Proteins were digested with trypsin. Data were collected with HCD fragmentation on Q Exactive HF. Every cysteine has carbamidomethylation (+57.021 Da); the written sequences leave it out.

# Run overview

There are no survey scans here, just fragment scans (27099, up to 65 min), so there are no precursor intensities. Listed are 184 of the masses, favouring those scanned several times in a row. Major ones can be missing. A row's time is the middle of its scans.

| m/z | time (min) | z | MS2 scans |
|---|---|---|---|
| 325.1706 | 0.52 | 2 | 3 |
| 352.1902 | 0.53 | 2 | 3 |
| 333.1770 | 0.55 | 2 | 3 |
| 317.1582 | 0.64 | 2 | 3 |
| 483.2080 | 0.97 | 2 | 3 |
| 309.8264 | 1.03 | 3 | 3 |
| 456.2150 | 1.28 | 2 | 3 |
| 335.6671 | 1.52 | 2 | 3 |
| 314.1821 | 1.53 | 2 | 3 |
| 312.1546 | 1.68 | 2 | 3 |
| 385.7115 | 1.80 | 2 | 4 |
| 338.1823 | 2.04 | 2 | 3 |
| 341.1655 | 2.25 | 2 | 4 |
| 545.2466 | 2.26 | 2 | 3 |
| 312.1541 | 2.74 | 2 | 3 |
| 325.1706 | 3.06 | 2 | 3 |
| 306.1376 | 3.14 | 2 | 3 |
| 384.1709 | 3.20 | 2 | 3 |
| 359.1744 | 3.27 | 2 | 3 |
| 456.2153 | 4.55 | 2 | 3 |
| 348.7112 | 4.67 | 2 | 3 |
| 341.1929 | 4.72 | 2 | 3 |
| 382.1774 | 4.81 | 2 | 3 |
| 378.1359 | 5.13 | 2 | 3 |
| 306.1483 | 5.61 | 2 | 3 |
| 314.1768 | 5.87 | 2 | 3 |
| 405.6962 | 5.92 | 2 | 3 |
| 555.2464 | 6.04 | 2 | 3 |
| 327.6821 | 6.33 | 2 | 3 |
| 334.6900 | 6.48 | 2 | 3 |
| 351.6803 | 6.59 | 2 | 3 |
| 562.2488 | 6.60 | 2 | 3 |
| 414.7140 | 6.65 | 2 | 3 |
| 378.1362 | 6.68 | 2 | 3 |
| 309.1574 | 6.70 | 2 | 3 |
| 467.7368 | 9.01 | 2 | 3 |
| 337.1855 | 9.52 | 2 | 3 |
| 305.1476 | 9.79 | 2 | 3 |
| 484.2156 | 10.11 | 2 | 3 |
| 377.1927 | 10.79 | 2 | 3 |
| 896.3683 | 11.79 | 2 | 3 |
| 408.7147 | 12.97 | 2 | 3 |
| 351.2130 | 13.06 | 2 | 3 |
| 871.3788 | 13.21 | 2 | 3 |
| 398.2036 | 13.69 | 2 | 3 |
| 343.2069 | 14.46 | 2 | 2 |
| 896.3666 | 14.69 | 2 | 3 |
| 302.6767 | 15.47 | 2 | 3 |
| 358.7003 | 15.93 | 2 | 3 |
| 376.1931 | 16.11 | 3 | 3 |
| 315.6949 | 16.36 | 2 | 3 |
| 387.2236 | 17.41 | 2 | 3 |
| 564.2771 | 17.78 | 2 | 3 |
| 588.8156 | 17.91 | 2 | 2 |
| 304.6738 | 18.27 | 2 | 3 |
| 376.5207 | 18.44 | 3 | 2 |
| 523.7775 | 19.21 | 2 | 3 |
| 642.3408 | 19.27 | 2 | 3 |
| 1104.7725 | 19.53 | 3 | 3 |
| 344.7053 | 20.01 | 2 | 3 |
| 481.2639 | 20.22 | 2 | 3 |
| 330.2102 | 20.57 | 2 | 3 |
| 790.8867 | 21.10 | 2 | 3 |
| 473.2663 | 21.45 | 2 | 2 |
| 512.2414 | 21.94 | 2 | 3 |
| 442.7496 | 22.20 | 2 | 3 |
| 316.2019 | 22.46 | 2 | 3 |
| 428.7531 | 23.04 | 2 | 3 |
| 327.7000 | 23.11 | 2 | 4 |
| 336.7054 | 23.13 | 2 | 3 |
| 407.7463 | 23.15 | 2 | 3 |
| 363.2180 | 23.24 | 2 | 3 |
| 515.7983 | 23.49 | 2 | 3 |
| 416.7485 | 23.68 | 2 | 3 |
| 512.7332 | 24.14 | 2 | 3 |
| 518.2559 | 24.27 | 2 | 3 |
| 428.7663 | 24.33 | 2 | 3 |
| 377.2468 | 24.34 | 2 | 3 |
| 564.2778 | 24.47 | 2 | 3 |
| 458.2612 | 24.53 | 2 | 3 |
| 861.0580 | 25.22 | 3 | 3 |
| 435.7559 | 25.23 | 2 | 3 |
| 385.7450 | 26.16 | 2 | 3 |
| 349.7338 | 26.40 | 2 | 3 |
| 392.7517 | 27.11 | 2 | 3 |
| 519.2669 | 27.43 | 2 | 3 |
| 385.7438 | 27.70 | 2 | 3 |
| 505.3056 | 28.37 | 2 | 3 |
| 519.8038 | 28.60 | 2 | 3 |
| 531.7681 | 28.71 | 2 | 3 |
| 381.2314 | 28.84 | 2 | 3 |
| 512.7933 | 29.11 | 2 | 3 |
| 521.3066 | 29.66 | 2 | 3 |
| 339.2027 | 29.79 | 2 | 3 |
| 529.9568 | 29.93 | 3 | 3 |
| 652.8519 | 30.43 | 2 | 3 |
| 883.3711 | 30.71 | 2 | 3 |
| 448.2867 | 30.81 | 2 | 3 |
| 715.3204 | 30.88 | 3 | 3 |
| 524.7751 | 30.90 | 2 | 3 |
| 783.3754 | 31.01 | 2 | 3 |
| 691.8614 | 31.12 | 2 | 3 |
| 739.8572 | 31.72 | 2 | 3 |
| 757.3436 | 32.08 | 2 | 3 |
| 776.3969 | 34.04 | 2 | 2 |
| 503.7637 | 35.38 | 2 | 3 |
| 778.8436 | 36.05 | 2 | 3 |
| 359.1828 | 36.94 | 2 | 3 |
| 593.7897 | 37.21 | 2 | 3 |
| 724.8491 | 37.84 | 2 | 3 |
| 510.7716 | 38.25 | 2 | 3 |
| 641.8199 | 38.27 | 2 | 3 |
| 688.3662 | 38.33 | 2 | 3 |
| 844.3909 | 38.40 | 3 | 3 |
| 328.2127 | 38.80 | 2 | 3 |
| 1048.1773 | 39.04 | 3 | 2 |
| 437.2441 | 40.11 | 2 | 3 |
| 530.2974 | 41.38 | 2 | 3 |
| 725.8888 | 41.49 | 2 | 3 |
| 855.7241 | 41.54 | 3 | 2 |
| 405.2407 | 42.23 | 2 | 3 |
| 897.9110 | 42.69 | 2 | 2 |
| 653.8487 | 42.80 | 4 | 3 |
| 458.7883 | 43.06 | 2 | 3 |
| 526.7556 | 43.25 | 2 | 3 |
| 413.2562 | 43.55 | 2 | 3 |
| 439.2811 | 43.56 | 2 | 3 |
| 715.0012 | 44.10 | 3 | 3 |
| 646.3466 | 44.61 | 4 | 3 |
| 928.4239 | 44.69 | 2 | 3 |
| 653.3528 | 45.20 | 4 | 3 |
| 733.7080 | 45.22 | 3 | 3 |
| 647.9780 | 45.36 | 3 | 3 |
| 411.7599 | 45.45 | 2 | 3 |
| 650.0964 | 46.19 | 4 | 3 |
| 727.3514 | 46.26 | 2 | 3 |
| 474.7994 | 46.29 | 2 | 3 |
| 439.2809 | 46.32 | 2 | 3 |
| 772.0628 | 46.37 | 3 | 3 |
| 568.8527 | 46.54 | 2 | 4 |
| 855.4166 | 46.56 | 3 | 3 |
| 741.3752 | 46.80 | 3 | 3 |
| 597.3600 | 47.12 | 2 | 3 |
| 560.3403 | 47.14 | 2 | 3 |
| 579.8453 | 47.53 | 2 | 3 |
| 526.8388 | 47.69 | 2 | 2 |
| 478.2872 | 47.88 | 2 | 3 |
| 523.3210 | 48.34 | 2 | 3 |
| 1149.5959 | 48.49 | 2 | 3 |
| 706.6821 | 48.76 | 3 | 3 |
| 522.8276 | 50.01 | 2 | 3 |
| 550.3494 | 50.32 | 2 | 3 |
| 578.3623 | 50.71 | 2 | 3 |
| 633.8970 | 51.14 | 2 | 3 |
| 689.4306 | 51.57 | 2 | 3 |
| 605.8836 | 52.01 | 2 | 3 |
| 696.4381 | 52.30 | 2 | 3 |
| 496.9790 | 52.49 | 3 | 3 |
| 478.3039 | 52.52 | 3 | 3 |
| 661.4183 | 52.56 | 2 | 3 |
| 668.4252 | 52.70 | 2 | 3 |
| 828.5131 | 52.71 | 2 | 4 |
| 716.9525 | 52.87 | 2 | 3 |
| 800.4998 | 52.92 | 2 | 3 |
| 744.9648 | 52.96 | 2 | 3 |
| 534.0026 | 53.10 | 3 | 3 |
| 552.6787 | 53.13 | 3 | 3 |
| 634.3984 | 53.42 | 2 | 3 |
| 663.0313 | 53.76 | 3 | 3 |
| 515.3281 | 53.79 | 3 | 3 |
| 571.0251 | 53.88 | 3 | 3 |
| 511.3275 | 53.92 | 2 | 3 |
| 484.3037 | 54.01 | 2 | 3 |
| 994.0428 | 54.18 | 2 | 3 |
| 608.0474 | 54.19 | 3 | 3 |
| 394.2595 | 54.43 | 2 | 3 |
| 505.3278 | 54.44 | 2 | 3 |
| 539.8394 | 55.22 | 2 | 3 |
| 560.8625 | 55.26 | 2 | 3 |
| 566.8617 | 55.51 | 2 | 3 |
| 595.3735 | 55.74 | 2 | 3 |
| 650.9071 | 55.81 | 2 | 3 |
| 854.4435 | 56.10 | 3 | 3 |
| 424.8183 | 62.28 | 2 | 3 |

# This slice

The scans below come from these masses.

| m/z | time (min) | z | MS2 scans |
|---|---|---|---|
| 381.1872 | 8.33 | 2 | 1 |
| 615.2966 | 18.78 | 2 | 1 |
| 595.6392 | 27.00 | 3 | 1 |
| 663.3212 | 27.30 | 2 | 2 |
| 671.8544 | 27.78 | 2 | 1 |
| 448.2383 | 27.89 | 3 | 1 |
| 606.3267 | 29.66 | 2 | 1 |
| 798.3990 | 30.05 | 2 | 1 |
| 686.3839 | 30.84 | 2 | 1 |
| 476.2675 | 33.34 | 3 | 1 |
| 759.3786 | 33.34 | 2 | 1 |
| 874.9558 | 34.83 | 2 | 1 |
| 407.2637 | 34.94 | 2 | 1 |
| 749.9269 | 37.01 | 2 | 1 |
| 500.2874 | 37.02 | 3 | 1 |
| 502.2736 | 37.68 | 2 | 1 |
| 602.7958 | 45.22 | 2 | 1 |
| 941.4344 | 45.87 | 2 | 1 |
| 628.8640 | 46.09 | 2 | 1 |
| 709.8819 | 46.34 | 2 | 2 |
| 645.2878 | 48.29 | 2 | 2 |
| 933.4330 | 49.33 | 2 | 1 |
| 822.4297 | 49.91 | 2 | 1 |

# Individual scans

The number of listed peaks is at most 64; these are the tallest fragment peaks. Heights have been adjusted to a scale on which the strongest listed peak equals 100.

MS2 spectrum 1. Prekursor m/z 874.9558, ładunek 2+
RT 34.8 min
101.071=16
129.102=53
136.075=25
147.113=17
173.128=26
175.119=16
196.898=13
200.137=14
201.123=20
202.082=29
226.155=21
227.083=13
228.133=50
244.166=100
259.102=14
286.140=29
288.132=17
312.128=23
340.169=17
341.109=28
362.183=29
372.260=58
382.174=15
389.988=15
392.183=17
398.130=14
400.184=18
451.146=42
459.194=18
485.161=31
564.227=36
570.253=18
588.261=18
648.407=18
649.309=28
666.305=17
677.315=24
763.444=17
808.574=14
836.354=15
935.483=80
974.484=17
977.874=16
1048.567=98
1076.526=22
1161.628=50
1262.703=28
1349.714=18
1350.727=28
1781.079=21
Ions assigned:
ion	m/z
y1-H2O	129.102
imm(Y)	136.075
y1	147.113
internal-LN-CO	200.137
internal-NS	202.082
y2-H2O	226.155
internal-LN	228.133
y2	244.166
b3	286.140
y3	372.260
b4-H2O	382.174
internal-DYI	392.183
b4	400.184
internal-GDDY	451.146
b6-H2O	570.253
b6	588.261
y5	648.407
y6	763.444
y8	935.483
y9	1048.567
y11	1262.703
Best match: GDLNSTIIGDDYIKPK
Probability: 0.99

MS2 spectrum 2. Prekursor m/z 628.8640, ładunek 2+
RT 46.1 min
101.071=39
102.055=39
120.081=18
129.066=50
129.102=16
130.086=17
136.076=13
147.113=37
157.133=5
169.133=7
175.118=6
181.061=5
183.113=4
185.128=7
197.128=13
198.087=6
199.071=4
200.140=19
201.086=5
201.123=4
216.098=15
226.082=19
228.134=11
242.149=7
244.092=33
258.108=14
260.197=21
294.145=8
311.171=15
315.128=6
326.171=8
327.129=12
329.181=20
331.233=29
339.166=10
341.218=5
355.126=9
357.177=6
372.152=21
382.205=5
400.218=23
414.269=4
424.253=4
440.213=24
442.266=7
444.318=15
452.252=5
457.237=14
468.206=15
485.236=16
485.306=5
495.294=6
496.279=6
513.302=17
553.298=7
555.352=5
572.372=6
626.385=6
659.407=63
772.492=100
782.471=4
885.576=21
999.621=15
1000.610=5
Ions assigned:
ion	m/z
a2	101.071
imm(E)	102.055
b2	129.066
y1-H2O	129.102
y1-NH3	130.086
y1	147.113
internal-IA-CO	157.133
internal-LS-H2O	183.113
internal-IA	185.128
internal-SQ-H2O	198.087
internal-NI-CO	200.140
internal-AE	201.086
internal-LS	201.123
internal-SQ	216.098
internal-EN-H2O	226.082
internal-NI	228.134
internal-QI	242.149
internal-EN	244.092
b3	258.108
y2	260.197
internal-LSQ-H2O	311.171
internal-AEN	315.128
internal-LSQ	329.181
y3	331.233
internal-ENI-H2O	339.166
internal-NIL	341.218
b4-NH3	355.126
internal-ENI	357.177
b4	372.152
internal-SQIA	400.218
internal-ILSQ	442.266
y4	444.318
a5	457.237
b5-NH3	468.206
b5	485.236
y5-NH3	555.352
y5	572.372
y6	659.407
y7	772.492
y8	885.576
y9	999.621
Best match: GAENILSQIAIK
Probability: 0.99

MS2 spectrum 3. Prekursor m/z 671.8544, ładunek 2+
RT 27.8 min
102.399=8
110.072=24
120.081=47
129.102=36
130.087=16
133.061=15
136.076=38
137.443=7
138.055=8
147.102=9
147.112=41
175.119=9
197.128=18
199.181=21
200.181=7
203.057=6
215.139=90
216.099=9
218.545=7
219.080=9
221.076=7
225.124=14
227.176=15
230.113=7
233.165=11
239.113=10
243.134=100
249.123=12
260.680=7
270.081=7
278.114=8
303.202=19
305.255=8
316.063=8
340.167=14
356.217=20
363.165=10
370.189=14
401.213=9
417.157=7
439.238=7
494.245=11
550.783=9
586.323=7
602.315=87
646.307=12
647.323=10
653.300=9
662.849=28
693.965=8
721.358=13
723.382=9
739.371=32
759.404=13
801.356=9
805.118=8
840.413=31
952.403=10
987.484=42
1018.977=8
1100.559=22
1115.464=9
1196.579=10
Ions assigned:
ion	m/z
imm(H)	110.072
imm(F)	120.081
y1-H2O	129.102
y1-NH3	130.087
y1	147.112
internal-LI-CO	199.181
a2	215.139
b2-H2O	225.124
internal-LI	227.176
internal-TH	239.113
b2	243.134
internal-FT	249.123
y3	303.202
b3	356.217
y7++	370.189
y9++	494.245
y10++	550.783
b5-H2O	586.323
y6	602.315
prec-H2O++	662.849
y7-H2O	721.358
b6-H2O	723.382
y7	739.371
y8	840.413
y9	987.484
y10	1100.559
b11	1196.579
Best match: ELIFTHPSDGVK
Probability: 0.99

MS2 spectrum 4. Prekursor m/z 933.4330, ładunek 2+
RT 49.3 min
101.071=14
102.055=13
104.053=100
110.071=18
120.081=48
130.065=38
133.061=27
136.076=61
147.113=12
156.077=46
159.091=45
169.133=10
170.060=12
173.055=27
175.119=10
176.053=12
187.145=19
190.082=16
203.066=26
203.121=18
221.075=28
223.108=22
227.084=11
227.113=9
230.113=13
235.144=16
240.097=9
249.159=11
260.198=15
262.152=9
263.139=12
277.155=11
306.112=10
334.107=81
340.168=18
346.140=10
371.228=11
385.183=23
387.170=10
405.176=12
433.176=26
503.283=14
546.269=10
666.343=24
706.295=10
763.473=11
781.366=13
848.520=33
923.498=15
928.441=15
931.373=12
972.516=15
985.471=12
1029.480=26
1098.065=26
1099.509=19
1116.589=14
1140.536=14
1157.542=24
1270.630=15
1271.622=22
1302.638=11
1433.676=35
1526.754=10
Ions assigned:
ion	m/z
imm(Q)	101.071
imm(E)	102.055
imm(M)	104.053
imm(F)	120.081
imm(Y)	136.076
y1	147.113
b2	203.066
internal-QT	230.113
internal-VY-CO	235.144
internal-YL-CO	249.159
y2	260.198
internal-VY	263.139
internal-YL	277.155
a3	306.112
b3	334.107
internal-DMV	346.140
y3-H2O	371.228
b4	433.176
y4	503.283
y5	666.343
y6	781.366
y7	928.441
y8	1029.480
y9-NH3	1140.536
y9	1157.542
y10	1270.630
y10 M+1	1271.622
y11	1433.676
Best match: SDMVYLQTFDYNELK
Probability: 0.99

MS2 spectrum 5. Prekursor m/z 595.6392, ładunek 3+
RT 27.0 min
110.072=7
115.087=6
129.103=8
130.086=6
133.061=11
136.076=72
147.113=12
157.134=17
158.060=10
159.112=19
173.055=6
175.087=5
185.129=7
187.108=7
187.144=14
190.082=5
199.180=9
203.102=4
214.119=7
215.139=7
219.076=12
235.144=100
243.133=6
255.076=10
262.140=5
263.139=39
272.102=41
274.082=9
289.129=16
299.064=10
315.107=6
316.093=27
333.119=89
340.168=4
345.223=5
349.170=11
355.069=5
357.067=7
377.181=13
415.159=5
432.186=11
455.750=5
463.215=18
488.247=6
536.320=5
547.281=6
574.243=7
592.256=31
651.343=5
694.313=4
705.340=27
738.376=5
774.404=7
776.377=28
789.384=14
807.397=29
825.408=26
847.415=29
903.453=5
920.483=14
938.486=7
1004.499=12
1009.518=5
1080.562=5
Ions assigned:
ion	m/z
imm(H)	110.072
y1-H2O	129.103
y1-NH3	130.086
y1	147.113
y3++	175.087
a2	199.180
y2	262.140
y3	349.170
y4	463.215
b5	536.320
y5-H2O	574.243
y5	592.256
b6	651.343
y6	705.340
b7	738.376
y7	776.377
b8-H2O	807.397
b8	825.408
y8	847.415
b9-H2O	920.483
b9	938.486
b10	1009.518
b11	1080.562
Best match: IIAHTDSSIAAIENSDK
Probability: 0.99

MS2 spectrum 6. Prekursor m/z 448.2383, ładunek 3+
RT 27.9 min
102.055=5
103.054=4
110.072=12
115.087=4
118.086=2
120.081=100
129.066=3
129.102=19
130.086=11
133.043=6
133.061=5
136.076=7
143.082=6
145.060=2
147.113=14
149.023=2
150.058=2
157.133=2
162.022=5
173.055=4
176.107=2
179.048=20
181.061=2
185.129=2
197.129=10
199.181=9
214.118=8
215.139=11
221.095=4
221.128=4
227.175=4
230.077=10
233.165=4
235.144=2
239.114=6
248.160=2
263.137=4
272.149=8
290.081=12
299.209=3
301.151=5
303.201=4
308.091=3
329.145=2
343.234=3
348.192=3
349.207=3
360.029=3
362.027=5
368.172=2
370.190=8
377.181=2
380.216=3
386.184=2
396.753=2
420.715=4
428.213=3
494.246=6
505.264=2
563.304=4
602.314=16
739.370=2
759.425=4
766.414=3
The same neutral mass as scan 3, at another charge and at about the same time. The peaks in common include that scan's y1, y3, y6, y7, y7++ and y9++.
Ions assigned:
ion	m/z
a1	102.055
imm(H)	110.072
imm(F)	120.081
y1-H2O	129.102
y1-NH3	130.086
internal-DG-CO	145.060
y1	147.113
internal-DG	173.055
internal-LI-CO	199.181
a2	215.139
internal-LI	227.175
internal-TH	239.114
y3	303.201
internal-FTH-H2O	368.172
y7++	370.190
internal-FTH	386.184
y8++	420.715
y9++	494.246
y5	505.264
y6	602.314
y7	739.370
Best match: ELIFTHPSDGVK
Probability: 0.99

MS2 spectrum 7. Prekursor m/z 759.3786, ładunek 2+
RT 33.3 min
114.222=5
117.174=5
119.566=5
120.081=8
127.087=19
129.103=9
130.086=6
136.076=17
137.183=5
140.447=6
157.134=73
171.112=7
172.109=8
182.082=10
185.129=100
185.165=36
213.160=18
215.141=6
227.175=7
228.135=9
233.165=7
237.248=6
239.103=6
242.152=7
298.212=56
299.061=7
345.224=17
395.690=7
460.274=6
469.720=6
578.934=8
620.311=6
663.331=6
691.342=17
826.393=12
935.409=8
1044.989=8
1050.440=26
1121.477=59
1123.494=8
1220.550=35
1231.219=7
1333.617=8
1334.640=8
Ions assigned:
ion	m/z
y1-H2O	129.103
y1-NH3	130.086
a2	157.134
internal-VA	171.112
b2	185.129
internal-IV-CO	185.165
internal-IV	213.160
internal-II	227.175
b3	298.212
y4	460.274
y5	620.311
y6	691.342
y8	935.409
y9	1050.440
y10	1121.477
y11	1220.550
y12	1333.617
Best match: AIIVADEDACAELK
Probability: 0.99

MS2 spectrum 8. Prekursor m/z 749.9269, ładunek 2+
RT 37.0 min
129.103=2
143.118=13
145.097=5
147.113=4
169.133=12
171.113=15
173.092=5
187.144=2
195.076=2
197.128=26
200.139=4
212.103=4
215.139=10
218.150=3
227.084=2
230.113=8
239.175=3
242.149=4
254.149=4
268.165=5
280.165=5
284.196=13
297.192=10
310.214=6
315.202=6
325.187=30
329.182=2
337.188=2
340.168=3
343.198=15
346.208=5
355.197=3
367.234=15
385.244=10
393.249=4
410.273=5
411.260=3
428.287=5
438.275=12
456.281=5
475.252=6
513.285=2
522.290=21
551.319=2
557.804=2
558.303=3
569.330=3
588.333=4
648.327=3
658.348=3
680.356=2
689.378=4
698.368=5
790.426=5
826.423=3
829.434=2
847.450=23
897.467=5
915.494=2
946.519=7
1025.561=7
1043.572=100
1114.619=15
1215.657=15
Ions assigned:
ion	m/z
y1-H2O	129.103
a2	143.118
internal-TA-CO	145.097
y1	147.113
internal-PV-CO	169.133
b2	171.113
internal-TA	173.092
internal-IT-CO	187.144
internal-PV	197.128
y2-H2O	200.139
internal-IT	215.139
y2	218.150
internal-PVG	254.149
internal-APV	268.165
b3	284.196
internal-APVG	325.187
y3-NH3	329.182
y3	346.208
internal-PVGT	355.197
b4-H2O	367.234
b4	385.244
a5	428.287
b5-H2O	438.275
b5	456.281
y4	475.252
y10-H2O++	513.285
y10++	522.290
y11++	557.804
y11++ M+1	558.303
internal-PVGTTL	569.330
y5	588.333
y6	689.378
y7	790.426
y8-H2O	829.434
y8	847.450
y9	946.519
y10-H2O	1025.561
y10	1043.572
y12	1215.657
Best match: GLITAPVGTTLEQAK
Probability: 0.99

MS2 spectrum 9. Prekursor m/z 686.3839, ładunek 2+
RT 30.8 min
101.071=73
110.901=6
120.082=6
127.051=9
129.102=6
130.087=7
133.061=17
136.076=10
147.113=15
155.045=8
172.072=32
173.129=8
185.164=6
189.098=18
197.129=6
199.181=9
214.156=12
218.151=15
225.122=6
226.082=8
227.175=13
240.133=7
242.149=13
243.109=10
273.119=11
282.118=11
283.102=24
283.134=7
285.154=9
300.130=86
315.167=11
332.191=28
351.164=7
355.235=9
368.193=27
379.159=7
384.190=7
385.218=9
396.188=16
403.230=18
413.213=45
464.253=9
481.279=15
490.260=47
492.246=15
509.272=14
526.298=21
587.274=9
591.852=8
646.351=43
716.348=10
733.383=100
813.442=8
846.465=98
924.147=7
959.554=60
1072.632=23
Ions assigned:
ion	m/z
imm(Q)	101.071
y1-H2O	129.102
y1-NH3	130.087
y1	147.113
b2-NH3	155.045
b2	172.072
internal-LL-CO	199.181
internal-QL-CO	214.156
y2	218.151
internal-LL	227.175
internal-QL	242.149
internal-NQ	243.109
internal-SAN	273.119
b3-H2O	282.118
b3-NH3	283.102
b3	300.130
y3-NH3	315.167
y3	332.191
internal-QLL	355.235
y4-H2O	385.218
b4-NH3	396.188
y4	403.230
b4	413.213
y5	490.260
b5-NH3	509.272
b5	526.298
y12-H2O++	591.852
y7	646.351
y8-NH3	716.348
y8	733.383
y9	846.465
y10	959.554
y11	1072.632
Best match: GNQLLISGVSANAK
Probability: 0.99

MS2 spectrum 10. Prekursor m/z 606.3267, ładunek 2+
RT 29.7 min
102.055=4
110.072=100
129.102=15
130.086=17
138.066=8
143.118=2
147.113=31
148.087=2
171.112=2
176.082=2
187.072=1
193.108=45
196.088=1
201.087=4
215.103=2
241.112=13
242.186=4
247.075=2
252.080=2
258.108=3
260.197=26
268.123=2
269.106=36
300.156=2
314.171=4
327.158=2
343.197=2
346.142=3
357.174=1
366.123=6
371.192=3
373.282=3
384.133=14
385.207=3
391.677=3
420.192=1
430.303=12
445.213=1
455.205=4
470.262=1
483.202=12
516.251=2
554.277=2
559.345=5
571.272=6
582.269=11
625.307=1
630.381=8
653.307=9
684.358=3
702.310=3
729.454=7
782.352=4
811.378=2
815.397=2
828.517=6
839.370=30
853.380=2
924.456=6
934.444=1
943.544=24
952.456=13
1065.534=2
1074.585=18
Ions assigned:
ion	m/z
imm(E)	102.055
imm(H)	110.072
y1-H2O	129.102
y1-NH3	130.086
internal-VA-CO	143.118
y1	147.113
internal-VA	171.112
internal-EG	187.072
internal-AE	201.087
internal-DV	215.103
a2	241.112
y2-H2O	242.186
internal-MD	247.075
internal-AEG	258.108
y2	260.197
b2	269.106
internal-VAE	300.156
internal-DVV	314.171
b6++	327.158
internal-MDV	346.142
internal-VAEG	357.174
b3-H2O	366.123
internal-AEGI	371.192
y3	373.282
b3	384.133
internal-DVVA	385.207
b7++	391.677
b8++	420.192
y4	430.303
internal-MDVV	445.213
a4	455.205
b4	483.202
a5	554.277
y5	559.345
b5	582.269
y6	630.381
b6	653.307
y7	729.454
b7	782.352
a8	811.378
y8	828.517
b8	839.370
a9	924.456
b9-H2O	934.444
y9	943.544
b9	952.456
b10	1065.534
y10	1074.585
Best match: HMDVVAEGIIK
Probability: 0.99

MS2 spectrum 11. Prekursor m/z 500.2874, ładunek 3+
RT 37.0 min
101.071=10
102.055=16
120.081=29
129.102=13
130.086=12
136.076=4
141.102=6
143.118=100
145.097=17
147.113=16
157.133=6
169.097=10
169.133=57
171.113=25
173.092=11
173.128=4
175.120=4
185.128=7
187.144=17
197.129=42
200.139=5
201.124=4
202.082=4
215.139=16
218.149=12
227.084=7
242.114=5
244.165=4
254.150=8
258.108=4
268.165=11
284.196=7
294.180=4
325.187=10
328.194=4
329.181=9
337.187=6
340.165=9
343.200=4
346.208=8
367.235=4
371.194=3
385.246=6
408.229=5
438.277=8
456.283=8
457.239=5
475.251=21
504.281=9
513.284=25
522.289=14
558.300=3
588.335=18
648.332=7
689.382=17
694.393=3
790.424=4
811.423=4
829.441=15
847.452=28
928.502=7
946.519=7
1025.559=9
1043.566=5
The same neutral mass as scan 8, at another charge and at about the same time. Shared peaks include scan 8's y4, y5, y6, y7, y8, y9, y10 and y10++.
Ions assigned:
ion	m/z
imm(Q)	101.071
imm(E)	102.055
y1-H2O	129.102
y1-NH3	130.086
internal-AP-CO	141.102
a2	143.118
internal-TA-CO	145.097
y1	147.113
internal-AP	169.097
internal-PV-CO	169.133
b2	171.113
internal-TA	173.092
internal-IT-CO	187.144
internal-PV	197.129
y2-H2O	200.139
y2-NH3	201.124
internal-IT	215.139
y2	218.149
internal-PVG	254.150
internal-EQ	258.108
internal-APV	268.165
b3	284.196
internal-APVG	325.187
y3-NH3	329.181
y3	346.208
b4-H2O	367.235
internal-LEQ	371.194
b4	385.246
b5	456.283
y4-H2O	457.239
y4	475.251
y10-H2O++	513.284
y10++	522.289
y5	588.335
y6	689.382
y7	790.424
y8-H2O	829.441
y8	847.452
y9-H2O	928.502
y9	946.519
y10-H2O	1025.559
y10	1043.566
Best match: GLITAPVGTTLEQAK
Probability: 0.99

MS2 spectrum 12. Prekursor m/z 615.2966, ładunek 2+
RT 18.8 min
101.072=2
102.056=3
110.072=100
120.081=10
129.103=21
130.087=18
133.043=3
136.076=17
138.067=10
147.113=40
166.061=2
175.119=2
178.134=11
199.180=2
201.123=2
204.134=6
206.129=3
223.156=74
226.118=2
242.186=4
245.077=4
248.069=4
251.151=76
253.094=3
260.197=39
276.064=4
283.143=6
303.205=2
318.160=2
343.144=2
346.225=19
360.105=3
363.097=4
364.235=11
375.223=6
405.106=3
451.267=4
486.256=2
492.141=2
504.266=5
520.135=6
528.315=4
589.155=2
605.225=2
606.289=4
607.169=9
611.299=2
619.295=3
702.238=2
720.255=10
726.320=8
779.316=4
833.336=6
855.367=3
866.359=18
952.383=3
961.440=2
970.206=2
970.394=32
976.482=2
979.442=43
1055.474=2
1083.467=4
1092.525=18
Ions assigned:
ion	m/z
imm(E)	102.056
imm(H)	110.072
y1-H2O	129.103
y1-NH3	130.087
imm(C(cam))	133.043
y1	147.113
internal-LS	201.123
a2	223.156
y2-H2O	242.186
internal-DE	245.077
internal-SC	248.069
b2	251.151
y2	260.197
internal-CD	276.064
b3-H2O	346.225
internal-DED	360.105
internal-SCD	363.097
b3	364.235
y3	375.223
internal-CDE	405.106
b4	451.267
y4-H2O	486.256
internal-SCDE	492.141
y4	504.266
internal-CDED	520.135
prec-H2O++	606.289
b5	611.299
y5	619.295
b6	726.320
b7	855.367
y7	866.359
b8-H2O	952.383
b8	970.394
y8	979.442
y9	1092.525
Best match: HLLSCDEDIK
Probability: 0.99

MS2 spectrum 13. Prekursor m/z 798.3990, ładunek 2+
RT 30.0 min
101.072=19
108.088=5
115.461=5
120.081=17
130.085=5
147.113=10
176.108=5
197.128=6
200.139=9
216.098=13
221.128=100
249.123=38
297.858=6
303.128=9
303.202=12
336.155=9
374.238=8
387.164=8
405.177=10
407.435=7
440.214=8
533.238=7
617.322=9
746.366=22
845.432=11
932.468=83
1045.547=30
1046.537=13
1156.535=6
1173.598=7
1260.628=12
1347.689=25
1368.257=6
Ions assigned:
ion	m/z
imm(Q)	101.072
imm(F)	120.081
y1-NH3	130.085
y1	147.113
internal-SQ	216.098
a2	221.128
b2	249.123
internal-SSQ	303.128
y3	303.202
b3	336.155
y4	374.238
b4-H2O	405.177
b5-H2O	533.238
y6	617.322
y7	746.366
y8	845.432
y9	932.468
y10	1045.547
y11	1173.598
y12	1260.628
y13	1347.689
Best match: TFSSQISVENEAGVK
Probability: 0.99

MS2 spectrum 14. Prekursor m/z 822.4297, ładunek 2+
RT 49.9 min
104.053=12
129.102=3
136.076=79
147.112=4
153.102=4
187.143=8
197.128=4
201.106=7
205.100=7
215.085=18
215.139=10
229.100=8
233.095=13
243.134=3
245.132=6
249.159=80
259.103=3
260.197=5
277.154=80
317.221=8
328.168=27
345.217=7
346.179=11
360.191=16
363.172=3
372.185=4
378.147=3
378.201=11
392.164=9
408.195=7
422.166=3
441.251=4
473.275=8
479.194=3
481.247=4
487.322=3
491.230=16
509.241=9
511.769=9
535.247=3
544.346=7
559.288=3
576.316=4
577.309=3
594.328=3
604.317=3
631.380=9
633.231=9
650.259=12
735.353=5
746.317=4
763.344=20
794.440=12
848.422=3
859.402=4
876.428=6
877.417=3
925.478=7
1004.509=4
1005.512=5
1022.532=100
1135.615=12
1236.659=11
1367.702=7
Ions assigned:
ion	m/z
imm(M)	104.053
y1-H2O	129.102
imm(Y)	136.076
y1	147.112
internal-TL-CO	187.143
internal-TL-H2O	197.128
internal-PM-CO	201.106
internal-MT-CO	205.100
internal-MT-H2O	215.085
internal-TL	215.139
internal-PM	229.100
internal-MT	233.095
internal-LM	245.132
a2	249.159
internal-SGN	259.103
y2	260.197
b2	277.154
internal-LMT-H2O	328.168
internal-LMT	346.179
internal-SGNI	372.185
internal-PMY	392.164
b3	408.195
internal-YSGN	422.166
internal-PMYS	479.194
a4	481.247
y4	487.322
b4-H2O	491.230
b4	509.241
y9++	511.769
y5	544.346
b5-H2O	604.317
y6	631.380
internal-PMYSGN	650.259
y7	794.440
y8	925.478
y9-NH3	1005.512
y9	1022.532
y10	1135.615
y11	1236.659
y12	1367.702
Best match: YLMTLPMYSGNILK
Probability: 0.99

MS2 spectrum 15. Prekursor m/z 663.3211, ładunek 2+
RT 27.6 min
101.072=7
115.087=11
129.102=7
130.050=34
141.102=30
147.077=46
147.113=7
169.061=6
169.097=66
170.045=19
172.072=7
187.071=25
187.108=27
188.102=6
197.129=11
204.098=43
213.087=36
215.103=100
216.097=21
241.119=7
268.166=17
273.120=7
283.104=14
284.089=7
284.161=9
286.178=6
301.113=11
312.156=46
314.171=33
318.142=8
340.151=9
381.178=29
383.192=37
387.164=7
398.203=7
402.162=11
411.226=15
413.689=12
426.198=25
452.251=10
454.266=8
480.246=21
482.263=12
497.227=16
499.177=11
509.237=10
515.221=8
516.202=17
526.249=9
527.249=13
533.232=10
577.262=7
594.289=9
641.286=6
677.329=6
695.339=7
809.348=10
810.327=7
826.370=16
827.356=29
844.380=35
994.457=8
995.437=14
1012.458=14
Ions assigned:
ion	m/z
imm(Q)	101.072
y1-NH3	130.050
internal-PA-CO	141.102
y1	147.077
internal-PA	169.097
internal-NG	172.072
y2-NH3	187.071
a2	187.108
internal-NT-CO	188.102
internal-VP	197.129
y2	204.098
internal-PD	213.087
b2	215.103
internal-NT	216.097
internal-VPA	268.166
internal-TNG	273.120
a3	286.178
y3-NH3	301.113
internal-DVP	312.156
b3	314.171
y3	318.142
internal-PAPD	381.178
internal-DVPA	383.192
internal-NTNG	387.164
y4-NH3	402.162
b4	411.226
internal-PDVN	426.198
a5	454.266
internal-PAPDV	480.246
b5	482.263
y5-H2O	515.221
y5-NH3	516.202
internal-PDVNT	527.249
y5	533.232
internal-PAPDVN	594.289
internal-PDVNTN	641.286
y8-H2O	826.370
y8-NH3	827.356
y8	844.380
y10-H2O	994.457
y10-NH3	995.437
Best match: VDVPAPDVNTNGQ
Probability: 0.99

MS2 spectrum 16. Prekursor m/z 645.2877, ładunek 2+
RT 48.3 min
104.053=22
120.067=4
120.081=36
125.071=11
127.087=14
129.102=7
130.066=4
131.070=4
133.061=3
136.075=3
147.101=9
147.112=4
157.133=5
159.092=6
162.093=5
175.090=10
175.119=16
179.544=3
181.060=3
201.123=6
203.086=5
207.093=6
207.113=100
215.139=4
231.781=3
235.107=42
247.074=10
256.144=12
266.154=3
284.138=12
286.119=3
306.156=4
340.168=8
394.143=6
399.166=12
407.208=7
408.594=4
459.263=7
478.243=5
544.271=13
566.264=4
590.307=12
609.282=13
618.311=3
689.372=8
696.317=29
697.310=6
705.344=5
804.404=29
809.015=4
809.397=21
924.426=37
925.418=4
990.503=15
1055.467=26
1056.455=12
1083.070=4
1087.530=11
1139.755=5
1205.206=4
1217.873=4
Ions assigned:
ion	m/z
imm(M)	104.053
imm(F)	120.081
internal-MA-CO	175.090
y1	175.119
internal-LS	201.123
internal-MA	203.086
a2	207.113
b2	235.107
internal-MD	247.074
y2	306.156
internal-FMD	394.143
y3	407.208
y4	478.243
y5	609.282
y6	696.317
y7	809.397
y8	924.426
y9	1055.467
Best match: SFMDLSMATMR
Probability: 0.99

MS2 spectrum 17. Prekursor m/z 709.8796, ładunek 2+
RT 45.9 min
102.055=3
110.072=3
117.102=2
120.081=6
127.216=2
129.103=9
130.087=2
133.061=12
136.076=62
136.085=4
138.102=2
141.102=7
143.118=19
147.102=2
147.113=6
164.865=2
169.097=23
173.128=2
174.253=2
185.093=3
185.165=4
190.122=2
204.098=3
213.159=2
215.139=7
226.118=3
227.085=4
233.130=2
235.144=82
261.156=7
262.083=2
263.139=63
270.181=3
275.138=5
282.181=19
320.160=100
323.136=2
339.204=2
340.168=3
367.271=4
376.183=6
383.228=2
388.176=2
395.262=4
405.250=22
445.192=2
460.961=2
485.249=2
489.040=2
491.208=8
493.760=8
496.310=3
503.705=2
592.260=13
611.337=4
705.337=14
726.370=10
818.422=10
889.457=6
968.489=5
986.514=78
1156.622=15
Ions assigned:
ion	m/z
y1-H2O	129.103
y1-NH3	130.087
imm(Y)	136.076
internal-PA-CO	141.102
y1	147.113
internal-PA	169.097
internal-LT	215.139
a2	235.144
y2	261.156
b2	263.139
internal-VGI	270.181
internal-IPA	282.181
b3	320.160
internal-GIPA	339.204
y3	376.183
internal-IPAI	395.262
internal-LTDD	445.192
y9-NH3++	485.249
y4	491.208
y9++	493.760
internal-PAILT	496.310
y5	592.260
internal-PAILTD	611.337
y6	705.337
y7	818.422
y8	889.457
y9	986.514
y11	1156.622
Best match: YVGIPAILTDDNK
Probability: 0.99

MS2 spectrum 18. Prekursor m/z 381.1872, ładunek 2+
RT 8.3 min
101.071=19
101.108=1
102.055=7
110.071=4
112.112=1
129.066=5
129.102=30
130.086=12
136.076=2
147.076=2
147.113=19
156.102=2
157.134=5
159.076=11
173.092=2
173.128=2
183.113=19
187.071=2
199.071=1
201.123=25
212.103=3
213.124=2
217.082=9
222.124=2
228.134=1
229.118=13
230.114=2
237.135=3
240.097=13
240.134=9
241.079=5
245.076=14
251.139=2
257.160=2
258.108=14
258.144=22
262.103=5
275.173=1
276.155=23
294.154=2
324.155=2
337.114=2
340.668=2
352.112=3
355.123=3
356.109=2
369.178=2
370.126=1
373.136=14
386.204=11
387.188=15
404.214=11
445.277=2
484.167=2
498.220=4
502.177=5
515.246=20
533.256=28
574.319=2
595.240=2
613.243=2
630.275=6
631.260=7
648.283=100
Ions assigned:
ion	m/z
internal-AG-CO	101.071
imm(K)	101.108
imm(E)	102.055
internal-AG	129.066
y1-H2O	129.102
y1-NH3	130.086
y1	147.113
a2	201.123
internal-DE-CO	217.082
b2	229.118
internal-EAG-H2O	240.097
internal-DE	245.076
y3-H2O	257.160
internal-EAG	258.108
y3-NH3	258.144
y3	275.173
y4-H2O	386.204
y4-NH3	387.188
y4	404.214
y5-H2O	515.246
y5	533.256
y6-H2O	630.275
y6-NH3	631.260
y6	648.283
Best match: LDEEAGK
Probability: 0.98

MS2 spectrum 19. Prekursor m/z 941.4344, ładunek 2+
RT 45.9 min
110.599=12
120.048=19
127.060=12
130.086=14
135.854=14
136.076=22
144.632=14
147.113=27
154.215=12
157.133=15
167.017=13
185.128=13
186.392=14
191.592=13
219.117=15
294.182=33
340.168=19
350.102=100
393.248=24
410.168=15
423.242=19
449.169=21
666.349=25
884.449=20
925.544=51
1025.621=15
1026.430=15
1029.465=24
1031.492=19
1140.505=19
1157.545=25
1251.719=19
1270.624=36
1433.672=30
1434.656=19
Against scan 4, the neutral mass is about 16.00 Da heavier. Shared peaks include that scan's y1, y5, y9, y10 and y11. Moved by the same mass: scan 4's b3 to 350.102, b4 to 449.169.
Ions assigned:
ion	m/z
y1-NH3	130.086
imm(Y)	136.076
y1	147.113
b3	350.102
b4	449.169
y5	666.349
y9-NH3	1140.505
y9	1157.545
y10	1270.624
y11	1433.672
Best match: SDM[Oxidation]VYLQTFDYNELK
Probability: 0.90

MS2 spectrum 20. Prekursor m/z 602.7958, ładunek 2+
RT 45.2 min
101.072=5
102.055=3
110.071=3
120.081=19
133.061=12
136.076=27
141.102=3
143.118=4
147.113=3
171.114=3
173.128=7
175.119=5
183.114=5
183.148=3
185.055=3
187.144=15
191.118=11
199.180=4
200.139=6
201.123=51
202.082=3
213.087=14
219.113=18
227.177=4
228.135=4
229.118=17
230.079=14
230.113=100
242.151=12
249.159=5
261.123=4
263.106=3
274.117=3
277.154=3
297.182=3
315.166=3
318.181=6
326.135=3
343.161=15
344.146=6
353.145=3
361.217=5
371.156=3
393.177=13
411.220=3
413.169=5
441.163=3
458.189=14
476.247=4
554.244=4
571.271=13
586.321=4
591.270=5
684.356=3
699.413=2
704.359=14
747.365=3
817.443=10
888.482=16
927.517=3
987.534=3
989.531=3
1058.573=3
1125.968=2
Ions assigned:
ion	m/z
imm(Q)	101.072
y1	133.061
imm(Y)	136.076
internal-II-CO	199.180
internal-NI-CO	200.139
a2	201.123
internal-DN-CO	202.082
y2-NH3	213.087
internal-II	227.177
internal-NI	228.135
b2	229.118
internal-DN	230.079
y2	230.113
internal-IQ	242.151
internal-YP	261.123
b3-H2O	326.135
internal-IDN	343.161
b3	344.146
y3	393.177
b4-NH3	441.163
b4	458.189
b5-NH3	554.244
b5	571.271
b6	684.356
Best match: DIDNIIQYPN
Probability: 0.99

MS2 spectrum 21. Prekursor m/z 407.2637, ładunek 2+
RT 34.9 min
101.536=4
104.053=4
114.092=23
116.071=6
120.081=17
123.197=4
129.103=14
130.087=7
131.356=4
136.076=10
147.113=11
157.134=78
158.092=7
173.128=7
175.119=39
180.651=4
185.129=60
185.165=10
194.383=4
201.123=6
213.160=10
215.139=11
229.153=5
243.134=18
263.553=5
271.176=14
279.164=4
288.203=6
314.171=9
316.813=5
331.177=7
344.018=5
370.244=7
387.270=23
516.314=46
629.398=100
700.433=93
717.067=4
Ions assigned:
ion	m/z
a2	157.134
y1-NH3	158.092
y1	175.119
b2	185.129
internal-VL-CO	185.165
internal-VL	213.160
internal-LE-CO	215.139
internal-LE	243.134
y2-NH3	271.176
y2	288.203
internal-ALE	314.171
y3-NH3	370.244
y3	387.270
y4	516.314
y5	629.398
y6	700.433
Best match: IALEVLR
Probability: 0.95

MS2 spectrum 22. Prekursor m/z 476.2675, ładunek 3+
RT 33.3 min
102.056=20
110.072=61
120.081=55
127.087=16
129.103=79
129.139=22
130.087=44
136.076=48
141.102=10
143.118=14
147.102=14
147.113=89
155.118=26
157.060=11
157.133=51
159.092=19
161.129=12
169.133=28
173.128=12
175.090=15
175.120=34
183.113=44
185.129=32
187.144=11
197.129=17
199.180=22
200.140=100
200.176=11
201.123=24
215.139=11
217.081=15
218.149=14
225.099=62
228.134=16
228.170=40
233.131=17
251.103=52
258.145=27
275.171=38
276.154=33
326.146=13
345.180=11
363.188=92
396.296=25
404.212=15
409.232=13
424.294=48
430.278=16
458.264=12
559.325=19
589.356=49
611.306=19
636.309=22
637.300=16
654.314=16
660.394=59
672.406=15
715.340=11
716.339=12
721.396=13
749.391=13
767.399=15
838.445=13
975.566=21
Ions assigned:
ion	m/z
imm(E)	102.056
imm(H)	110.072
y1-H2O	129.103
y1-NH3	130.087
y1	147.113
a2	200.140
b2	228.134
y2-H2O	258.145
y2	276.154
internal-SHT	326.146
y3-H2O	345.180
y3	363.188
y4-H2O	458.264
y5	589.356
b6-H2O	636.309
b6-NH3	637.300
b6	654.314
y6	660.394
b7-H2O	749.391
b7	767.399
b8	838.445
y9	975.566
Best match: NLSHTTIAILSEK
Probability: 0.99

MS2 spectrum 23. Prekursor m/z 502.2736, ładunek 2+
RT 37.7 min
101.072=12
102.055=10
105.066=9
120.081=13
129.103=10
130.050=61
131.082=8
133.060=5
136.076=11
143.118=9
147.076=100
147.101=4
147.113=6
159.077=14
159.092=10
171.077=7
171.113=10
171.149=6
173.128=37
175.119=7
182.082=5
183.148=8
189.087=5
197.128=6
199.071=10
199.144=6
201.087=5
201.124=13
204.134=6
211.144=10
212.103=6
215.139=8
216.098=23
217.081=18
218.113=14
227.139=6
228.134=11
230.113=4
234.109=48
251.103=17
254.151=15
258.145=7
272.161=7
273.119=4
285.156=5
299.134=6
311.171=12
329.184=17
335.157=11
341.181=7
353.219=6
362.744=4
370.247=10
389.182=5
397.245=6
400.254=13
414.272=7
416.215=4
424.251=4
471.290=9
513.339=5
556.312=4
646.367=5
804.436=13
Ions assigned:
ion	m/z
imm(Q)	101.072
y1-NH3	130.050
a2	131.082
internal-LG-CO	143.118
y1	147.076
b2	159.077
internal-TS-H2O	171.077
internal-LG	171.113
internal-SL-CO	173.128
internal-TS	189.087
internal-IT-H2O	197.128
internal-SL	201.124
internal-IT	215.139
y2-H2O	216.098
y2-NH3	217.081
internal-GLG	228.134
y2	234.109
b3-H2O	254.151
internal-SLG	258.145
b3	272.161
internal-GLGG	285.156
b4-H2O	311.171
b4	329.184
y3	335.157
b7	556.312
Best match: ASLGLGGITSQ
Probability: 0.99

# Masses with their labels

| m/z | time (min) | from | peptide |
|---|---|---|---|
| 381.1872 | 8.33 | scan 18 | LDEEAGK |
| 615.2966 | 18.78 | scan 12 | HLLSCDEDIK |
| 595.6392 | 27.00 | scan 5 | IIAHTDSSIAAIENSDK |
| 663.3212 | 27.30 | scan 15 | VDVPAPDVNTNGQ |
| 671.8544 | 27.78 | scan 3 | ELIFTHPSDGVK |
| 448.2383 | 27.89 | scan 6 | ELIFTHPSDGVK |
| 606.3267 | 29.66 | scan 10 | HMDVVAEGIIK |
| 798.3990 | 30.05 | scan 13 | TFSSQISVENEAGVK |
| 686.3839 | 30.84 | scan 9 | GNQLLISGVSANAK |
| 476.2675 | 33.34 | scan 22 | NLSHTTIAILSEK |
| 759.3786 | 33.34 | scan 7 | AIIVADEDACAELK |
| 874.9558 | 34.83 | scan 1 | GDLNSTIIGDDYIKPK |
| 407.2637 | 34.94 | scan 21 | IALEVLR |
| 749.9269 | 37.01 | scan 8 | GLITAPVGTTLEQAK |
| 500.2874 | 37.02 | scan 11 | GLITAPVGTTLEQAK |
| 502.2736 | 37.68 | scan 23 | ASLGLGGITSQ |
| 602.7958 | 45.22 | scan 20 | DIDNIIQYPN |
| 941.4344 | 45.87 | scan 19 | SDM[Oxidation]VYLQTFDYNELK |
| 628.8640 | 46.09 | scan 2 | GAENILSQIAIK |
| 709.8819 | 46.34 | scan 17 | YVGIPAILTDDNK |
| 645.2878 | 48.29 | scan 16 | SFMDLSMATMR |
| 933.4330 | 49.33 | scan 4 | SDMVYLQTFDYNELK |
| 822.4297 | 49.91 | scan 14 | YLMTLPMYSGNILK |